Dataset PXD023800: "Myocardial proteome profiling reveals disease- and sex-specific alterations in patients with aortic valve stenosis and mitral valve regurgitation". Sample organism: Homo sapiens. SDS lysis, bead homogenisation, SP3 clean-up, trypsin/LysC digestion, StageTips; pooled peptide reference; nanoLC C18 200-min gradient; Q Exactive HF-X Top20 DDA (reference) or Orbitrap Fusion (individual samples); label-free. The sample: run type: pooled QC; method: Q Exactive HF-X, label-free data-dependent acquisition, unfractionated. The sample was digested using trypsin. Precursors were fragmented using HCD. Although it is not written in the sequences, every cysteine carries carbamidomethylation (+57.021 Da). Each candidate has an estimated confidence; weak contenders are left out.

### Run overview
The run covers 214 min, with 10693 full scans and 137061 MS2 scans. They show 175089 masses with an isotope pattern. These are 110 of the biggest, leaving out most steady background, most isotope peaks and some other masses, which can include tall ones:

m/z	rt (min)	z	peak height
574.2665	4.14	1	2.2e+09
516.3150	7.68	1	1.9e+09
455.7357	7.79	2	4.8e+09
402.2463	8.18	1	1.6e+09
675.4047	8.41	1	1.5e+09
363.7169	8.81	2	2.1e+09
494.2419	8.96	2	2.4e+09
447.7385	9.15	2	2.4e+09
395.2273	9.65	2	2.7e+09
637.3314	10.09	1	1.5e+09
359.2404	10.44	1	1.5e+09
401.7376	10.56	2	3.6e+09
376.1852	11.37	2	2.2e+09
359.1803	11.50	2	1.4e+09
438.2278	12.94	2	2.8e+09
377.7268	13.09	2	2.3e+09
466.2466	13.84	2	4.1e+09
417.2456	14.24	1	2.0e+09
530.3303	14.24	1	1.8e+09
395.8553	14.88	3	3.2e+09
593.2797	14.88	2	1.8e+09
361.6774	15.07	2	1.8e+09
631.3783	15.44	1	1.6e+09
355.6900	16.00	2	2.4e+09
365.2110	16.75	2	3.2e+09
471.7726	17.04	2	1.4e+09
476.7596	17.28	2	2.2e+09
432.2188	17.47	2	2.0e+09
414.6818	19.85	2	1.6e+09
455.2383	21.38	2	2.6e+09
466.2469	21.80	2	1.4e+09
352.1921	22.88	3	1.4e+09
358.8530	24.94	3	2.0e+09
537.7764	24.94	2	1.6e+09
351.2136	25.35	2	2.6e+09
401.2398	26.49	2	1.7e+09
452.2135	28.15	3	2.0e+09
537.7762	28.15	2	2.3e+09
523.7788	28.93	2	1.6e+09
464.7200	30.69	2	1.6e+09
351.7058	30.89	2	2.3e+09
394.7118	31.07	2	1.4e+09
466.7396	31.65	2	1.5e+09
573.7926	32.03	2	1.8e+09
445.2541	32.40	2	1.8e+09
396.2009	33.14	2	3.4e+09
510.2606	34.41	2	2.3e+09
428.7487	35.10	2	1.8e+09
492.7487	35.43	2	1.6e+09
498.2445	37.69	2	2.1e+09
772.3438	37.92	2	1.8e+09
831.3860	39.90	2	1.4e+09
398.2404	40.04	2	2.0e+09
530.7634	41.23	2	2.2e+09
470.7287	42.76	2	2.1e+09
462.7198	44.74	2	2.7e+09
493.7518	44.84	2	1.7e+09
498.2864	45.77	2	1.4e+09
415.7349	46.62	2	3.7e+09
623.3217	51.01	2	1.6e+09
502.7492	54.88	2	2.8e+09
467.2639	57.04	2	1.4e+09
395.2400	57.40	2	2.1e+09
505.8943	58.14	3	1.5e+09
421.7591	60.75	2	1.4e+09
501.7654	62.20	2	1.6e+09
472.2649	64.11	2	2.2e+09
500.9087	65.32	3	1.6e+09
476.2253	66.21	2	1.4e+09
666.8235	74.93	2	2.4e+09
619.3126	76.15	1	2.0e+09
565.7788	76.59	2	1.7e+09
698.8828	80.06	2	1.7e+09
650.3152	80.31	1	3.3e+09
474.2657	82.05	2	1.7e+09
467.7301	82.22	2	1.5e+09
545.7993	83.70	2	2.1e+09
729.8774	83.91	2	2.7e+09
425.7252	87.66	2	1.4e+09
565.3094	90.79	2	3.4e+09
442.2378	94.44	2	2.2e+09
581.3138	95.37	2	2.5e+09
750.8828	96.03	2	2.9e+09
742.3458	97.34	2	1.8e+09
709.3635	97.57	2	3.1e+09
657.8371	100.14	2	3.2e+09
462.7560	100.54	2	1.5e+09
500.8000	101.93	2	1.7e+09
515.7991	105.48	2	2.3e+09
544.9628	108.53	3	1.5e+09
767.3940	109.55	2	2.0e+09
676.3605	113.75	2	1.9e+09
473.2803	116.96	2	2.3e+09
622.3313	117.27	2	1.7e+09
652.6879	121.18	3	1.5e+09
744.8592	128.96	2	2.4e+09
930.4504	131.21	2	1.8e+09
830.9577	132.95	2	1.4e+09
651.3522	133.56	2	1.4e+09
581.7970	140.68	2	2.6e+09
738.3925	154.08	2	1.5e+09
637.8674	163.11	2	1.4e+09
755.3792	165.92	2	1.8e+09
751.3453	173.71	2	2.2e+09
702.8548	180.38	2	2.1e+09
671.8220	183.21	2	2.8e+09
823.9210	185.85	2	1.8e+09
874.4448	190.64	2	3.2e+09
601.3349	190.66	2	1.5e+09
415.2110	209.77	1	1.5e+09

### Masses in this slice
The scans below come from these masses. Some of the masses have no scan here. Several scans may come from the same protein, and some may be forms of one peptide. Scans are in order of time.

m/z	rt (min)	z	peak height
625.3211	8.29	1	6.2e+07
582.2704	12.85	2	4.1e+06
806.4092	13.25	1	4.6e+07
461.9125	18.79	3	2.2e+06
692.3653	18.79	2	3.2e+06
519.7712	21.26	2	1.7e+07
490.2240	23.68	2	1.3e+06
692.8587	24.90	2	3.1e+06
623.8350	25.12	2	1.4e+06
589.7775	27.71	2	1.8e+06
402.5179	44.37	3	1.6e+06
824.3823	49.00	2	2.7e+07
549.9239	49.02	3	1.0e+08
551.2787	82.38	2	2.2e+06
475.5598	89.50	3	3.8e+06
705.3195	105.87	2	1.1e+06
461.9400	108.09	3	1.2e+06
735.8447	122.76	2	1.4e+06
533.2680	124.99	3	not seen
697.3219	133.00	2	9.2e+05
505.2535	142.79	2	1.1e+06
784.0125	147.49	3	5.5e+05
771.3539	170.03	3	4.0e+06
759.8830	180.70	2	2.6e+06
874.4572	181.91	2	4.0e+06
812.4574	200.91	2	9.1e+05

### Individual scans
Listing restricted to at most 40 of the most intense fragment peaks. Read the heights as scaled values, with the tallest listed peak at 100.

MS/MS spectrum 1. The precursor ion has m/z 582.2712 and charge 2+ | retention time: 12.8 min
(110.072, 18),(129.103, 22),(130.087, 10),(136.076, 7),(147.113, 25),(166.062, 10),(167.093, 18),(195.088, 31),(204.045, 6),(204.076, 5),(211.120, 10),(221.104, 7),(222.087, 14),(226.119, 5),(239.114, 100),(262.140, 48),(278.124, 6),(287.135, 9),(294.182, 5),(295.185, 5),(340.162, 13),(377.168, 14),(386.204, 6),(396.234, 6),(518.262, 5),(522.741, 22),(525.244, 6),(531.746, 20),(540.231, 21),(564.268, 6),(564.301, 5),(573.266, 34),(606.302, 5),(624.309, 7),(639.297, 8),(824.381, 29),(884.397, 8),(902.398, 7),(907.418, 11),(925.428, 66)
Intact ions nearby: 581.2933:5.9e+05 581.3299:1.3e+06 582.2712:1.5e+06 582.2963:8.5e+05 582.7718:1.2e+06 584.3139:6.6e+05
ID: THTGQVYDDK (prob. 0.99)
Fragment annotation: 147.113 (y1); 262.140 (y2); 377.168 (y3); 540.231 (y4); 639.297 (y5); 824.381 (y7); 925.428 (y8); 531.746 (y9^2+); 239.114 (b2); 340.162 (b3); 525.244 (b5); 624.309 (b6); 902.398 (b8); 129.103 (y1-H2O); 130.087 (y1-NH3); 907.418 (y8-H2O); 522.741 (y9-H2O^2+); 221.104 (b2-H2O); 606.302 (b6-H2O); 884.397 (b8-H2O); 211.120 (a2); 573.266 (parent-H2O^2+); 287.135 (internal-TGQ); 386.204 (internal-TGQV); 110.072 (Imm-H); 136.076 (Imm-Y)

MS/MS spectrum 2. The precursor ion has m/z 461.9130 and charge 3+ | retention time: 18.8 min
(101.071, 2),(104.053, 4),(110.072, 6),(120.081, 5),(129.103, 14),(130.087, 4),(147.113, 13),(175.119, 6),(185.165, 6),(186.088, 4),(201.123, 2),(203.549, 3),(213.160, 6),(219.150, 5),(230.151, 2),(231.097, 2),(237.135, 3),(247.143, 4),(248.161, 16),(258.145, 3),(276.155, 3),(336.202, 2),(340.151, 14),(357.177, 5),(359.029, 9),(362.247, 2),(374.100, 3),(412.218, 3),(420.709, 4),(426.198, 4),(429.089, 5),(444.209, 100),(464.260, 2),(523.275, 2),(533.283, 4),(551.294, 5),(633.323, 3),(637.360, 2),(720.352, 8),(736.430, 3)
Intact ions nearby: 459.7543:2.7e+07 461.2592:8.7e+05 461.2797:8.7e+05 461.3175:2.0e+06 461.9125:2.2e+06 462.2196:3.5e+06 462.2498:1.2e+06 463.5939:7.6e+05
ID: HVVQSISTQQEK (prob. 0.99)
Fragment annotation: 147.113 (y1); 276.155 (y2); 633.323 (y5); 720.352 (y6); 237.135 (b2); 336.202 (b3); 464.260 (b4); 551.294 (b5); 129.103 (y1-H2O); 130.087 (y1-NH3); 258.145 (y2-H2O); 533.283 (b5-H2O); 101.071 (Imm-Q); 110.072 (Imm-H)

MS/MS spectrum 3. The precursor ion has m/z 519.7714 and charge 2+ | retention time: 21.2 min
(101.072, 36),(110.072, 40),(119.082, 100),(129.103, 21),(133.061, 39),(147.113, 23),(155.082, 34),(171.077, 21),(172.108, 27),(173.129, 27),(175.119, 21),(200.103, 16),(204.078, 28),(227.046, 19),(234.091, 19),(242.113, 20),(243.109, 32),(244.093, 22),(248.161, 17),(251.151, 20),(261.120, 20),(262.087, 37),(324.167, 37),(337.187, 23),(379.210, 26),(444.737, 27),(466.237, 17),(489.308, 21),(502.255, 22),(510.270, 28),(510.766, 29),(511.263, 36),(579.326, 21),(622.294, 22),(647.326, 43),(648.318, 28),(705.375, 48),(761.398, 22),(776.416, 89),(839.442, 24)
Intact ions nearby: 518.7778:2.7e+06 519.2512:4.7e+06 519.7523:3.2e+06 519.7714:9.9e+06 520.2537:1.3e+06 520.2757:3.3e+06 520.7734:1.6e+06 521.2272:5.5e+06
ID: QASIQHIQN (prob. 0.99)
Fragment annotation: 133.061 (y1); 261.120 (y2); 511.263 (y4); 839.442 (y7); 200.103 (b2); 243.109 (y2-H2O); 244.093 (y2-NH3); 622.294 (y5-NH3); 510.270 (b5-H2O); 647.326 (b6-H2O); 648.318 (b6-NH3); 324.167 (b6-H2O^2+); 761.398 (b7-NH3); 444.737 (b8-H2O^2+); 101.072 (a1); 172.108 (a2); 510.766 (parent-H2O^2+); 251.151 (internal-HI); 379.210 (internal-IQH); 110.072 (Imm-H)

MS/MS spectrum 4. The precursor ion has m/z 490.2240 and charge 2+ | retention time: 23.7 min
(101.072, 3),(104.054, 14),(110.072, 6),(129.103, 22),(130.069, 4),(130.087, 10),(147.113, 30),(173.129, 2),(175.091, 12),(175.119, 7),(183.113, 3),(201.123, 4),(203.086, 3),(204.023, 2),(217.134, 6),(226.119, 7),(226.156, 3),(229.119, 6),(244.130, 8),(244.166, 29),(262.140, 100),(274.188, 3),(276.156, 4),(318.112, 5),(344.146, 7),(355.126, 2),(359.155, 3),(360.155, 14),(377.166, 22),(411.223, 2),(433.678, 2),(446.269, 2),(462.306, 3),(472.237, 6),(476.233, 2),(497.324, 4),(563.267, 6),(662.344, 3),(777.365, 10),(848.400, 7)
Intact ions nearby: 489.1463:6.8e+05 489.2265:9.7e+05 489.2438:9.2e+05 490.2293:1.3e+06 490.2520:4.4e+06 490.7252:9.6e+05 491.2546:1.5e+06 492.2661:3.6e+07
ID: MADVSAEEK (prob. 0.99)
Fragment annotation: 147.113 (y1); 276.156 (y2); 476.233 (y4); 563.267 (y5); 662.344 (y6); 777.365 (y7); 848.400 (y8); 203.086 (b2); 318.112 (b3); 129.103 (y1-H2O); 130.087 (y1-NH3); 175.091 (a2); 104.054 (Imm-M)

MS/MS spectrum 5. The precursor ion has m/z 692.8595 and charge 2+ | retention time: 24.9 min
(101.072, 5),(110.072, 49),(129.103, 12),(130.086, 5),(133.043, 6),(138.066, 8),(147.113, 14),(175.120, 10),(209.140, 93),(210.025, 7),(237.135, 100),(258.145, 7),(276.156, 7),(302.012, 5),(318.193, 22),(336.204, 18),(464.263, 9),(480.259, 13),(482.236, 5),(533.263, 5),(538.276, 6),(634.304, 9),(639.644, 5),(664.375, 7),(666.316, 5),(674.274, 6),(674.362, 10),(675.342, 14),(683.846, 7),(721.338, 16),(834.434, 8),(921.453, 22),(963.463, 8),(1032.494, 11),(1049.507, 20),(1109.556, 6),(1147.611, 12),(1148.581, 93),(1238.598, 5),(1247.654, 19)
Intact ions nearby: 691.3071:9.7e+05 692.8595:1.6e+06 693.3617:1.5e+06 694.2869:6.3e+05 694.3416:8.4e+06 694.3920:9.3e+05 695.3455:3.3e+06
Relative to scan 2, this peptide measures about 0.99 Da heavier. Recurring here: that scan's b2, b3, b4, y1 and y2. Moved by the same mass: that scan's y5 to 634.304, y6 to 721.338.
ID: HVVQSISTQQ[+0.9840]EK (prob. 0.60); HVVQSISTQ[+0.9840]QEK (prob. 0.40)
The doubt is over which residue is modified.
Fragment annotation for the leading candidate: 147.113 (y1); 276.156 (y2); 533.263 (y4); 634.304 (y5); 721.338 (y6); 921.453 (y8); 1049.507 (y9); 1148.581 (y10); 1247.654 (y11); 237.135 (b2); 336.204 (b3); 464.263 (b4); 664.375 (b6); 1109.556 (b10); 1238.598 (b11); 129.103 (y1-H2O); 130.086 (y1-NH3); 258.145 (y2-H2O); 1032.494 (y9-NH3); 318.193 (b3-H2O); 209.140 (a2); 683.846 (parent-H2O^2+); 101.072 (Imm-Q); 110.072 (Imm-H)

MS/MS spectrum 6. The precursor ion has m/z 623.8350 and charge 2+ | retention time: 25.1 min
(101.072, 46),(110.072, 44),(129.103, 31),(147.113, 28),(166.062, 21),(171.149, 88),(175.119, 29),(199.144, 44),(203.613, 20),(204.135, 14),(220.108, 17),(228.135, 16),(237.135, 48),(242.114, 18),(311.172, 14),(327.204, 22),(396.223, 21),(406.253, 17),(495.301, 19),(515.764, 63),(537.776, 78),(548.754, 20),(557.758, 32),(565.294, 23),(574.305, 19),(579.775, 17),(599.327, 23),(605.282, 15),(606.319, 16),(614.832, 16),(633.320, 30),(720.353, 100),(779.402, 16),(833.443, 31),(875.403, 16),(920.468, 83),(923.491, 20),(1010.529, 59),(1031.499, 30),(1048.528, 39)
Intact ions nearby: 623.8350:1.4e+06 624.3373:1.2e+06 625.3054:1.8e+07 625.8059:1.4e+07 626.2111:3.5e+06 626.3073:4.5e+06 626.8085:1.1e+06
Relative to scan 2, this peptide measures about 137.06 Da lighter. The peaks in common include that scan's y1, y5 and y6. Moved by the same mass: scan 2's b3 to 199.144 (b2 here), b4 to 327.204 (b3 here).
ID: VVQSISTQQEK (prob. 0.99)
Fragment annotation: 147.113 (y1); 633.320 (y5); 720.353 (y6); 833.443 (y7); 920.468 (y8); 1048.528 (y9); 574.305 (y10^2+); 199.144 (b2); 327.204 (b3); 129.103 (y1-H2O); 1031.499 (y9-NH3); 515.764 (y9-H2O^2+); 565.294 (y10-H2O^2+); 396.223 (b4-H2O); 171.149 (a2); 614.832 (parent-H2O^2+); 228.135 (internal-VQ); 101.072 (Imm-Q)

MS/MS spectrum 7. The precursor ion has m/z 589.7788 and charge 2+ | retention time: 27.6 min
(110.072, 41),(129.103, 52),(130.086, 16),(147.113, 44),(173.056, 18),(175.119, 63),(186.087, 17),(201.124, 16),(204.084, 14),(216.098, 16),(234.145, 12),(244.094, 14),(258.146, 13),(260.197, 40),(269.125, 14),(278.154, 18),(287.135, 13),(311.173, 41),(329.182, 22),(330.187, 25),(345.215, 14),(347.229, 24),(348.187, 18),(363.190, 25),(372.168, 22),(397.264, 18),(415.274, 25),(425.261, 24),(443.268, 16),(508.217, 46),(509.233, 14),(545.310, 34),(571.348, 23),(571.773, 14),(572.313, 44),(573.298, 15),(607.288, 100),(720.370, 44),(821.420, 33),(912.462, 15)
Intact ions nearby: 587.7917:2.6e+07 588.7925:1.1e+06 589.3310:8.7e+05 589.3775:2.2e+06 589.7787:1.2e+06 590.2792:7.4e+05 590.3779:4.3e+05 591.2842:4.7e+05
ID: GDANTIVCNSK (prob. 0.99)
Fragment annotation: 147.113 (y1); 234.145 (y2); 348.187 (y3); 508.217 (y4); 607.288 (y5); 720.370 (y6); 821.420 (y7); 173.056 (b2); 244.094 (b3); 129.103 (y1-H2O); 130.086 (y1-NH3); 216.098 (a3); 269.125 (internal-ANT-H2O); 287.135 (internal-ANT); 311.173 (internal-NTI-H2O); 329.182 (internal-NTI)

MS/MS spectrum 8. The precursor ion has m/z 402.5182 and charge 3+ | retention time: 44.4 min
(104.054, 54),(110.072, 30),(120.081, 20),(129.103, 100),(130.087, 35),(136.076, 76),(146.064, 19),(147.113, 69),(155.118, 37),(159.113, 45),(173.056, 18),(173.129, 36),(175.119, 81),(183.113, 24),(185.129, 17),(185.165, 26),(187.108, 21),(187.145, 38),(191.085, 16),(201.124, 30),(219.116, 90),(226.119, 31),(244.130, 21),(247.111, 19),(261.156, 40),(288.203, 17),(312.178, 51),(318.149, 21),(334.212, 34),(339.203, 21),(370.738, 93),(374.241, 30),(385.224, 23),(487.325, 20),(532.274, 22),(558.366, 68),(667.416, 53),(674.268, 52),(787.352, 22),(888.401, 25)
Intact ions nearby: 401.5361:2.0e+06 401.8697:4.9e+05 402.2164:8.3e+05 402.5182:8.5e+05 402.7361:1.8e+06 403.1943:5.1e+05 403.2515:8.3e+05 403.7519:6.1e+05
ID: MSVTLSCDHR (prob. 0.99)
Fragment annotation: 175.119 (y1); 312.178 (y2); 674.268 (y5); 787.352 (y6); 888.401 (y7); 318.149 (b3); 191.085 (a2); 104.054 (Imm-M); 110.072 (Imm-H)

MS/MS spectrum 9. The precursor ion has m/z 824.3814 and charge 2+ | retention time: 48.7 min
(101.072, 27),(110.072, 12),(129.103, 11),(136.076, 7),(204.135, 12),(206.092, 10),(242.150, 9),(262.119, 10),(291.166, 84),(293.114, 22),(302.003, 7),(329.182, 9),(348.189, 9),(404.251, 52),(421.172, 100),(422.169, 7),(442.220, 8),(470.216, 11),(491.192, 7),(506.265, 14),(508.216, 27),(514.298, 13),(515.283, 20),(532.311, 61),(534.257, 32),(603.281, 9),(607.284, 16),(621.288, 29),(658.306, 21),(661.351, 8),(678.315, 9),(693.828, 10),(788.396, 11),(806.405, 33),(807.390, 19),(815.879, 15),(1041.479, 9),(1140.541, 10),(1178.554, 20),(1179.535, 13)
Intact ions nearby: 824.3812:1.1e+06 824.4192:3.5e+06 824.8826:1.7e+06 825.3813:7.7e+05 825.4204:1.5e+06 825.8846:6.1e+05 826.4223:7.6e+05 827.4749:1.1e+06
Against scan 7, this peptide measures about 469.21 Da heavier. The peaks in common include scan 7's y3, y4 and y5.
ID: FNAHGDANTIVCNSK (prob. 0.90)
Fragment annotation: 348.189 (y3); 508.216 (y4); 607.284 (y5); 1178.554 (y11); 658.306 (y12^2+); 693.828 (y13^2+); 262.119 (b2); 470.216 (b4); 1041.479 (b10); 1140.541 (b11); 129.103 (y1-H2O); 491.192 (y4-NH3); 442.220 (a4); 815.879 (parent-NH3^2+); 329.182 (internal-NTI); 110.072 (Imm-H)

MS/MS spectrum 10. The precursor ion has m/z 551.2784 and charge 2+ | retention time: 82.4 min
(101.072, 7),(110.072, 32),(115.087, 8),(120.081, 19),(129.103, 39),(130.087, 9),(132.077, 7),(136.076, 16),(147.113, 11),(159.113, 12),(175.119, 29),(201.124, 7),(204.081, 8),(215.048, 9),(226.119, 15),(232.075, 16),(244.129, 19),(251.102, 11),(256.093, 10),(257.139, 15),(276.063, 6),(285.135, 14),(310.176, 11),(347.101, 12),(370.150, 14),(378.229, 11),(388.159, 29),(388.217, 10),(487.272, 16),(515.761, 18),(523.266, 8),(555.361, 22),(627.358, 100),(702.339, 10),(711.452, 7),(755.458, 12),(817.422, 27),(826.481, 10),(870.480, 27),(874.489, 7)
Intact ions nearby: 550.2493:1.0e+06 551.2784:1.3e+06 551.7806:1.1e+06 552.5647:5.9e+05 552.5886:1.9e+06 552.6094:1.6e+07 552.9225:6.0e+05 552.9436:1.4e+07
ID: ACDKPQQVR (prob. 0.99)
Fragment annotation: 175.119 (y1); 627.358 (y5); 755.458 (y6); 378.229 (y6^2+); 870.480 (y7); 515.761 (y8^2+); 232.075 (b2); 347.101 (b3); 257.139 (y4-NH3^2+); 204.081 (a2); 101.072 (Imm-Q)

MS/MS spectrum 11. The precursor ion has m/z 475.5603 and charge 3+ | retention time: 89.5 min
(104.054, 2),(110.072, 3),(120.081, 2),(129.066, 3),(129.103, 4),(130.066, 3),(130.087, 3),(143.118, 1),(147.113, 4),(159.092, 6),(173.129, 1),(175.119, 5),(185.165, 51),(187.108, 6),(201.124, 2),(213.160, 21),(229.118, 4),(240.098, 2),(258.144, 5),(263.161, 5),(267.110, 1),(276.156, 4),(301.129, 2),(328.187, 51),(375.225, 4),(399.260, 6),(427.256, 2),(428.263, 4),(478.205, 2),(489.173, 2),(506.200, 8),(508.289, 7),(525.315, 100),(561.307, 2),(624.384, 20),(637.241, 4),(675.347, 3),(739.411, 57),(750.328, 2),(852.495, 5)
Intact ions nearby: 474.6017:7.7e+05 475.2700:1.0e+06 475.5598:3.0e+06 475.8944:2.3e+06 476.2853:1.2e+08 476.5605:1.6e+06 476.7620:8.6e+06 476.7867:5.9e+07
ID: EQE[-18.0106]HMINWVEK (prob. 0.20); E[-18.0106]QEHMINWVEK (prob. 0.20)
The doubt is over which residue is modified.
Fragment annotation for the leading candidate: 147.113 (y1); 276.156 (y2); 375.225 (y3); 561.307 (y4); 675.347 (y5); 506.200 (b4); 637.241 (b5); 750.328 (b6); 129.103 (y1-H2O); 130.087 (y1-NH3); 258.144 (y2-H2O); 240.098 (b2-H2O); 489.173 (b4-NH3); 478.205 (a4); 104.054 (Imm-M); 110.072 (Imm-H); 159.092 (Imm-W)

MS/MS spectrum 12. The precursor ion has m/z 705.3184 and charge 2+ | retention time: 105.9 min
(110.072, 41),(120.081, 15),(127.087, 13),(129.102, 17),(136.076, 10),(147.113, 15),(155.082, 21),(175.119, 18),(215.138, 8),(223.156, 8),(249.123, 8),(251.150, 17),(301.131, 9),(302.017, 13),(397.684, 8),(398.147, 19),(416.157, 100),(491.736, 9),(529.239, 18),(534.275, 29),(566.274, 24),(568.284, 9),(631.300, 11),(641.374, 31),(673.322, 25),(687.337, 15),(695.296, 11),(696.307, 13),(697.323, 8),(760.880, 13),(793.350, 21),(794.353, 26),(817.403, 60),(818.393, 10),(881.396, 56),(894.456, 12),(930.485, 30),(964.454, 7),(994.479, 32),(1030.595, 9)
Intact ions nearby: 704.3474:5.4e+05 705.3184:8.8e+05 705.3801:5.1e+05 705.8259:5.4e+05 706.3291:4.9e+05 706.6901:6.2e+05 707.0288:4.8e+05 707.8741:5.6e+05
ID: DYHISVQNM[+15.9949]MR (prob. 0.55); DYHISVQNMM[+15.9949]R (prob. 0.40)
The doubt is over which residue is modified.
Fragment annotation for the leading candidate: 175.119 (y1); 695.296 (y5); 397.684 (y6^2+); 881.396 (y7); 994.479 (y8); 566.274 (y9^2+); 416.157 (b3); 529.239 (b4); 631.300 (y5-CH4SO); 817.403 (y7-CH4SO); 930.485 (y8-CH4SO); 534.275 (y9-CH4SO^2+); 398.147 (b3-H2O); 697.323 (b6-H2O); 673.322 (parent-CH4SO^2+); 696.307 (parent-H2O^2+); 223.156 (internal-HI-CO); 251.150 (internal-HI); 301.131 (internal-YH); 110.072 (Imm-H); 136.076 (Imm-Y)

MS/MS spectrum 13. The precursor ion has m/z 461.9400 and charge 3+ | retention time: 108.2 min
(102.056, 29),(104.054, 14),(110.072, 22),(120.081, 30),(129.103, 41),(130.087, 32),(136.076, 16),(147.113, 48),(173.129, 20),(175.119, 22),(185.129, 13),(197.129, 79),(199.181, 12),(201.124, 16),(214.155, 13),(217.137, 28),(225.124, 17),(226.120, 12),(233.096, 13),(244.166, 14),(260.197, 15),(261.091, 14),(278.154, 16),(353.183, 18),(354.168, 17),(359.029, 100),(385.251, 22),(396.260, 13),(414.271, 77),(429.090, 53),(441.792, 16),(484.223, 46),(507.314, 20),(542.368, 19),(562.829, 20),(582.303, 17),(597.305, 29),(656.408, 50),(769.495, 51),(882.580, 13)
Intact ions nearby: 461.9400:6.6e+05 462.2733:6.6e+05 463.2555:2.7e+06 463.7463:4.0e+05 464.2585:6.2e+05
ID: QLEMILNKPGLK (prob. 0.99)
Fragment annotation: 147.113 (y1); 260.197 (y2); 414.271 (y4); 542.368 (y5); 656.408 (y6); 769.495 (y7); 385.251 (y7^2+); 882.580 (y8); 441.792 (y8^2+); 507.314 (y9^2+); 129.103 (y1-H2O); 130.087 (y1-NH3); 396.260 (y4-H2O); 562.829 (y10-H2O^2+); 225.124 (b2-NH3); 353.183 (b3-H2O); 354.168 (b3-NH3); 484.223 (b4-H2O); 597.305 (b5-H2O); 214.155 (a2); 233.096 (internal-EM-CO); 261.091 (internal-EM); 102.056 (Imm-E); 104.054 (Imm-M)

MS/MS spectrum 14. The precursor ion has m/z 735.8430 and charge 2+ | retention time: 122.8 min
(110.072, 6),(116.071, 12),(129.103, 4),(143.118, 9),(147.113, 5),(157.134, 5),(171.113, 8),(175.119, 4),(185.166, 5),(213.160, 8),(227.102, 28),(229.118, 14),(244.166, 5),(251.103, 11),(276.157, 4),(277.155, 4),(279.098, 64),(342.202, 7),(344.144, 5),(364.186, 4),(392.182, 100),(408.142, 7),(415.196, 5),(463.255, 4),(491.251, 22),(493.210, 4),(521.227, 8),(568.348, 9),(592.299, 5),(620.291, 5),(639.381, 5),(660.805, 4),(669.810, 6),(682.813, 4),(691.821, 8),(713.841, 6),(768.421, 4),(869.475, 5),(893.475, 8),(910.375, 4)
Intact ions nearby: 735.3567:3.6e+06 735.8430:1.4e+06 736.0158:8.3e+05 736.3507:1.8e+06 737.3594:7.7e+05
ID: not identified

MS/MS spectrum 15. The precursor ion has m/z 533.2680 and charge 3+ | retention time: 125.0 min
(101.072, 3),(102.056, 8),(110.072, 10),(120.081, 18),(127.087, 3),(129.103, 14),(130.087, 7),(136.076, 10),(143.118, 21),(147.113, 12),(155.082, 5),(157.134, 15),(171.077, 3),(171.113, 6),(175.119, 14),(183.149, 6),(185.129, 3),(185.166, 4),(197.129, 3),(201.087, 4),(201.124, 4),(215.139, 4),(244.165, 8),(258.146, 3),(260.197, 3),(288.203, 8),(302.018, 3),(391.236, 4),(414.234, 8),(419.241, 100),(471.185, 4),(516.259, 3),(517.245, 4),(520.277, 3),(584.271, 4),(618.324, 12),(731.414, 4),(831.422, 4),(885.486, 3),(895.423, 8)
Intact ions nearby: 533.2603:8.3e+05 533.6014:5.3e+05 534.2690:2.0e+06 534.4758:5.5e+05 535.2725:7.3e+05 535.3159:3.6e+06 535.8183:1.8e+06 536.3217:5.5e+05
ID: QGDP[+15.9949]GIEGPIGFP[+15.9949]GPK (prob. 0.70)
Fragment annotation: 147.113 (y1); 244.165 (y2); 414.234 (y4); 618.324 (y6); 731.414 (y7); 885.486 (y9); 471.185 (b5); 584.271 (b6); 129.103 (y1-H2O); 130.087 (y1-NH3); 101.072 (a1); 102.056 (Imm-E); 120.081 (Imm-F)

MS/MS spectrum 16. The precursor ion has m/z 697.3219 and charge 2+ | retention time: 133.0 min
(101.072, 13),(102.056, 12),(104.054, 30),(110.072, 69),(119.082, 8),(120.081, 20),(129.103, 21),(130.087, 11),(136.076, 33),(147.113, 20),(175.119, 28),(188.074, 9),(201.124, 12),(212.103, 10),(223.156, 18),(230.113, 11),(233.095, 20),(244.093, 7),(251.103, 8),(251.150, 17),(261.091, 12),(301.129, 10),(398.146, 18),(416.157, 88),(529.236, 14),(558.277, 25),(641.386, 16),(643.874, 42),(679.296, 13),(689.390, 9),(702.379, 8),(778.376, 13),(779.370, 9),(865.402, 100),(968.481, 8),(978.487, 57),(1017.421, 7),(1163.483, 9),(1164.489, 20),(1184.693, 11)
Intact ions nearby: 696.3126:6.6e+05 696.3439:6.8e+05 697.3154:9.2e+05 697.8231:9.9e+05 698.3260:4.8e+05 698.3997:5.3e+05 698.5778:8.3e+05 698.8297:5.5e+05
ID: DYHISVQNMMR (prob. 0.99)
Fragment annotation: 175.119 (y1); 679.296 (y5); 778.376 (y6); 865.402 (y7); 978.487 (y8); 558.277 (y9^2+); 416.157 (b3); 529.236 (b4); 398.146 (b3-H2O); 251.103 (a2); 201.124 (internal-IS); 223.156 (internal-HI-CO); 251.150 (internal-HI); 301.129 (internal-YH); 101.072 (Imm-Q); 104.054 (Imm-M); 110.072 (Imm-H); 136.076 (Imm-Y)

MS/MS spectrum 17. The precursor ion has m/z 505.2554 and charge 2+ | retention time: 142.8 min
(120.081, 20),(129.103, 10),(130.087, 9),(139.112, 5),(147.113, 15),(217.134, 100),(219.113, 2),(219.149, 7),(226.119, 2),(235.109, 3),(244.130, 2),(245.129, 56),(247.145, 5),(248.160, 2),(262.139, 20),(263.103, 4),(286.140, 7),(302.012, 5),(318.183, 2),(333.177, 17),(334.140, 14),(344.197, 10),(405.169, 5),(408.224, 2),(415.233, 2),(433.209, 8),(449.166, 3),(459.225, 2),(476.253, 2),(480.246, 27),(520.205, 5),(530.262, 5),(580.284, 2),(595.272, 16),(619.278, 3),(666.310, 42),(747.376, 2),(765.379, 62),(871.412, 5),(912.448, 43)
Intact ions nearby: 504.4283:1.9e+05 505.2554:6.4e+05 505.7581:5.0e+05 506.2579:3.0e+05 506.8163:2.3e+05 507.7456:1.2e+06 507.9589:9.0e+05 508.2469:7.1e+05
ID: PFVADFADK (prob. 0.99)
Fragment annotation: 147.113 (y1); 262.139 (y2); 333.177 (y3); 480.246 (y4); 595.272 (y5); 666.310 (y6); 765.379 (y7); 912.448 (y8); 245.129 (b2); 344.197 (b3); 415.233 (b4); 530.262 (b5); 129.103 (y1-H2O); 130.087 (y1-NH3); 244.130 (y2-H2O); 217.134 (a2); 219.113 (internal-FA); 219.149 (internal-FV-CO); 235.109 (internal-DF-CO); 247.145 (internal-FV); 263.103 (internal-DF); 286.140 (internal-VAD); 318.183 (internal-FVA); 334.140 (internal-ADF); 433.209 (internal-FVAD); 449.166 (internal-DFAD); 120.081 (Imm-F)

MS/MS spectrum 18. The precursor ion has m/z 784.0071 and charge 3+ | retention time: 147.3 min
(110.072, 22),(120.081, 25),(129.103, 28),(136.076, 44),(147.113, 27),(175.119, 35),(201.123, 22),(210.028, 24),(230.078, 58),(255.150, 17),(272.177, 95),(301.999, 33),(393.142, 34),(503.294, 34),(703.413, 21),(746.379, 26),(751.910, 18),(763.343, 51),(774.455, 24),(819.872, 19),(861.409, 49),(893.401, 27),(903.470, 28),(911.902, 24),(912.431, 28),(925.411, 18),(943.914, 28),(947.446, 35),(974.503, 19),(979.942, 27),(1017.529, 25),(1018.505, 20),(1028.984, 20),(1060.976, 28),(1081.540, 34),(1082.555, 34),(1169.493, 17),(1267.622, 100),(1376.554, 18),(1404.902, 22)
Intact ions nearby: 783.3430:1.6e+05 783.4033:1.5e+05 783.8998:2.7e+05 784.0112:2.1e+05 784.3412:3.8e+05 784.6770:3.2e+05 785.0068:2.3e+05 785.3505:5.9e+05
ID: NDYATM[+15.9949]LPDSTEIDQDTINR, carrying a sodium ion in place of a proton (+21.982 Da) at an undetermined site (prob. 0.90)
Fragment annotation: 175.119 (y1); 503.294 (y4); 746.379 (y6); 861.409 (y7); 974.503 (y8); 763.343 (y13^2+); 819.872 (y14^2+); 893.401 (y15^2+); 943.914 (y16^2+); 1060.976 (y18^2+); 230.078 (b2); 393.142 (b3); 1028.984 (y18-CH4SO^2+); 136.076 (Imm-Y)

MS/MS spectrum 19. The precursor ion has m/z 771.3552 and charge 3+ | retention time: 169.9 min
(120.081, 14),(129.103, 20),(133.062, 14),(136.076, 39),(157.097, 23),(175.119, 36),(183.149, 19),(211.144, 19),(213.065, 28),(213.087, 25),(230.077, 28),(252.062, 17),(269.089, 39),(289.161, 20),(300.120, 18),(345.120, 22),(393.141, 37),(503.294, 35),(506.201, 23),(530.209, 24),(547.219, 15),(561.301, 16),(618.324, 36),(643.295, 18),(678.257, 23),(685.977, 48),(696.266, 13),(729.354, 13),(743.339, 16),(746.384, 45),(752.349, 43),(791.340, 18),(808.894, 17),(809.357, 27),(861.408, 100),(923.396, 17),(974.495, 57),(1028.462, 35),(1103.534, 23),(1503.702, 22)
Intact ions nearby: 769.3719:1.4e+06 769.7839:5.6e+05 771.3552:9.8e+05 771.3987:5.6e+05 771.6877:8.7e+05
Against scan 18, the neutral mass is about 37.96 Da lighter. Shared peaks include that scan's b2, b3, y1, y4, y6, y7 and y8.
ID: NDYATMLPDSTEIDQDTINR (prob. 0.90)
Fragment annotation: 175.119 (y1); 289.161 (y2); 503.294 (y4); 618.324 (y5); 746.384 (y6); 861.408 (y7); 974.495 (y8); 1103.534 (y9); 1503.702 (y13); 752.349 (y13^2+); 808.894 (y14^2+); 230.077 (b2); 393.141 (b3); 696.266 (b6); 809.357 (b7); 729.354 (y6-NH3); 743.339 (y13-H2O^2+); 547.219 (b5-H2O); 678.257 (b6-H2O); 791.340 (b7-H2O); 183.149 (internal-LP-CO); 211.144 (internal-LP); 213.087 (internal-PD); 300.120 (internal-PDS); 530.209 (internal-PDSTE); 643.295 (internal-PDSTEI); 136.076 (Imm-Y)

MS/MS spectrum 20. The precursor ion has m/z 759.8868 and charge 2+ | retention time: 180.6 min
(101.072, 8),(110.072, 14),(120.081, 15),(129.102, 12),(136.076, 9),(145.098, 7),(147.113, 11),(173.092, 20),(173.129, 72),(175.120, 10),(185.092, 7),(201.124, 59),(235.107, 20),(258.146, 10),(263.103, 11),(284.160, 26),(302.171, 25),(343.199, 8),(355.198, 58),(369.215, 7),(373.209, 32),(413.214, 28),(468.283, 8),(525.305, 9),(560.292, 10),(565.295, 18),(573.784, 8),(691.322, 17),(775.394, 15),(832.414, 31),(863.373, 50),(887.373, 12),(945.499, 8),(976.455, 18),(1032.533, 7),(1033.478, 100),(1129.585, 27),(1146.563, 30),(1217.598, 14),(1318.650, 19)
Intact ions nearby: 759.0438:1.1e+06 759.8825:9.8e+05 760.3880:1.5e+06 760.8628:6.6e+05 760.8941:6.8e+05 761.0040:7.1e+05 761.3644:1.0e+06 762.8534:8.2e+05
ID: TVTAIGIGDMFHEK (prob. 0.99)
Fragment annotation: 147.113 (y1); 413.214 (y3); 691.322 (y5); 863.373 (y7); 976.455 (y8); 1033.478 (y9); 1146.563 (y10); 573.784 (y10^2+); 1217.598 (y11); 1318.650 (y12); 201.124 (b2); 302.171 (b3); 373.209 (b4); 129.102 (y1-H2O); 258.146 (y2-H2O); 284.160 (b3-H2O); 355.198 (b4-H2O); 468.283 (b5-H2O); 525.305 (b6-H2O); 173.129 (a2); 145.098 (internal-TA-CO); 173.092 (internal-TA); 343.199 (internal-TAIG); 110.072 (Imm-H); 120.081 (Imm-F)

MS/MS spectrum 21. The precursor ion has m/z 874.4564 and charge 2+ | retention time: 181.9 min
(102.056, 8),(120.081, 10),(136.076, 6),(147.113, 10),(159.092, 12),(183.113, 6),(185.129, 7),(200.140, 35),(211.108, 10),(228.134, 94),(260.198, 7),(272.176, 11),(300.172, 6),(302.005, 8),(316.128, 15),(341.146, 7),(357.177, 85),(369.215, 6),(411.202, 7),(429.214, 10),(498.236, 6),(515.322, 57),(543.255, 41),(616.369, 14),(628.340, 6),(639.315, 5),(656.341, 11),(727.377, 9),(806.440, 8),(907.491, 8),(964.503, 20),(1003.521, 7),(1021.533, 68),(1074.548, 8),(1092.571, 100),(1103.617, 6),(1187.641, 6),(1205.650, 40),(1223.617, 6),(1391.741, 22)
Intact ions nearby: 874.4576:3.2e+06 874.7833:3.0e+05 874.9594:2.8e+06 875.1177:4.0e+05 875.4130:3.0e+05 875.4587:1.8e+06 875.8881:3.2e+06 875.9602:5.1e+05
ID: NLEWIAGGTW[+3.9949]TPSALK (prob. 0.90)
Fragment annotation: 147.113 (y1); 260.198 (y2); 515.322 (y5); 616.369 (y6); 806.440 (y7); 907.491 (y8); 964.503 (y9); 1021.533 (y10); 1092.571 (y11); 1205.650 (y12); 1391.741 (y13); 228.134 (b2); 357.177 (b3); 543.255 (b4); 656.341 (b5); 727.377 (b6); 1003.521 (y10-H2O); 1074.548 (y11-H2O); 1187.641 (y12-H2O); 211.108 (b2-NH3); 639.315 (b5-NH3); 200.140 (a2); 185.129 (internal-IA); 272.176 (internal-WI-CO); 300.172 (internal-WI); 316.128 (internal-EW); 369.215 (internal-PSAL); 411.202 (internal-LEW-H2O); 429.214 (internal-LEW); 102.056 (Imm-E); 159.092 (Imm-W)

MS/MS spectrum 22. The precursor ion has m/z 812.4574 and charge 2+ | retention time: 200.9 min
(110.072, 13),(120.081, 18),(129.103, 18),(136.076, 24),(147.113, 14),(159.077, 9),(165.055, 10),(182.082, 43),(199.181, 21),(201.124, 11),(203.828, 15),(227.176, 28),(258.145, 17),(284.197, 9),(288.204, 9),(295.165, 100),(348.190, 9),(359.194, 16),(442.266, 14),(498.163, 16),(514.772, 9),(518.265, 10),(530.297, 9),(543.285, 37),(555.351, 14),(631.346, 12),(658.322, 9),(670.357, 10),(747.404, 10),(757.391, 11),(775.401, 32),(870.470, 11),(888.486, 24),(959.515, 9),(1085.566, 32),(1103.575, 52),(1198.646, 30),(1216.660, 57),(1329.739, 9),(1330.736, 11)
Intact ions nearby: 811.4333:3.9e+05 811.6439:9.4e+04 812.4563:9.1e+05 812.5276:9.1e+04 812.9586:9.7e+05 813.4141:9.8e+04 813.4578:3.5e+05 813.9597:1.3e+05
ID: TGVTGPYVLGTGLILY (prob. 0.99)
Fragment annotation: 182.082 (y1); 295.165 (y2); 159.077 (b2); 258.145 (b3); 359.194 (b4); 775.401 (b8); 888.486 (b9); 1103.575 (b12); 1216.660 (b13); 1329.739 (b14); 658.322 (b7-H2O); 757.391 (b8-H2O); 870.470 (b9-H2O); 1085.566 (b12-H2O); 1198.646 (b13-H2O); 747.404 (a8); 199.181 (internal-LI-CO); 201.124 (internal-VT); 227.176 (internal-LI); 284.197 (internal-GLI); 530.297 (internal-PYVLG); 631.346 (internal-PYVLGT); 136.076 (Imm-Y); 1330.736 (b14 13C)

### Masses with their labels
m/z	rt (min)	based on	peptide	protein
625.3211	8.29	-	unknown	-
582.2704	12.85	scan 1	THTGQVYDDK	NDUFS6
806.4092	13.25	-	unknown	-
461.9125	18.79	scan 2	HVVQSISTQQEK	ATP5PB
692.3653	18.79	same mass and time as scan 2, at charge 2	HVVQSISTQQEK	ATP5PB
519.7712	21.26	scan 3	QASIQHIQN	ATP5PB
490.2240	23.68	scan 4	MADVSAEEK	UBAC1
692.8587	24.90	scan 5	HVVQSISTQQ[+0.9840]EK (site uncertain)	ATP5PB
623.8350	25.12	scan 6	VVQSISTQQEK	ATP5PB
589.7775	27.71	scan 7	GDANTIVCNSK	LGALS1
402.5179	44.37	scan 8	MSVTLSCDHR	DLAT
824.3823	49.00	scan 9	FNAHGDANTIVCNSK	LGALS1
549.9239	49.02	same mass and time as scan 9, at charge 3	FNAHGDANTIVCNSK	LGALS1
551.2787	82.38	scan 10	ACDKPQQVR	COL6A2
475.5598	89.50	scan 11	EQE[-18.0106]HMINWVEK (only a guess)	ATP5PB, if the peptide is right
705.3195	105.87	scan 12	DYHISVQNM[+15.9949]MR (site uncertain)	ATP5PB
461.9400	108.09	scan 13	QLEMILNKPGLK	AKR1C3 (or a close relative)
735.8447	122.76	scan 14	unknown	-
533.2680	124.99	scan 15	QGDP[+15.9949]GIEGPIGFP[+15.9949]GPK (uncertain)	COL6A2, if the peptide is right
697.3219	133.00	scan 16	DYHISVQNMMR	ATP5PB
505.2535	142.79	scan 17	PFVADFADK	ATP5PB
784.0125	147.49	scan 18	NDYATM[+15.9949]LPDSTEIDQDTINR + a sodium ion in place of a proton (+21.982 Da) (site open)	COL6A2
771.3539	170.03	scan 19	NDYATMLPDSTEIDQDTINR	COL6A2
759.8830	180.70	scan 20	TVTAIGIGDMFHEK	COL6A2
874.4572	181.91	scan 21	NLEWIAGGTW[+3.9949]TPSALK	COL6A2
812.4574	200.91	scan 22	TGVTGPYVLGTGLILY	ATP5PB

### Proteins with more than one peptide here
- Scans 2, 3, 5, 6, 12, 16, 17 and 22: 6 peptides of ATP synthase peripheral stalk subunit b, mitochondrial (ATP5PB, P24539). These scans cover residues 71-86, 118-126, 140-148, 198-208 and 222-233 of its 256 residues. Scan 11 may belong here too.
- Scans 7 and 9: 2 peptides of Galectin-1 (LGALS1, P09382). These scans cover residues 50-64 of its 135 residues.
- Scans 10, 18, 19, 20 and 21: 4 peptides of Collagen alpha-2(VI) chain (COL6A2, P12110). These scans cover residues 214-233, 693-708, 753-766 and 776-784 of its 1019 residues. Scan 15 may belong here too.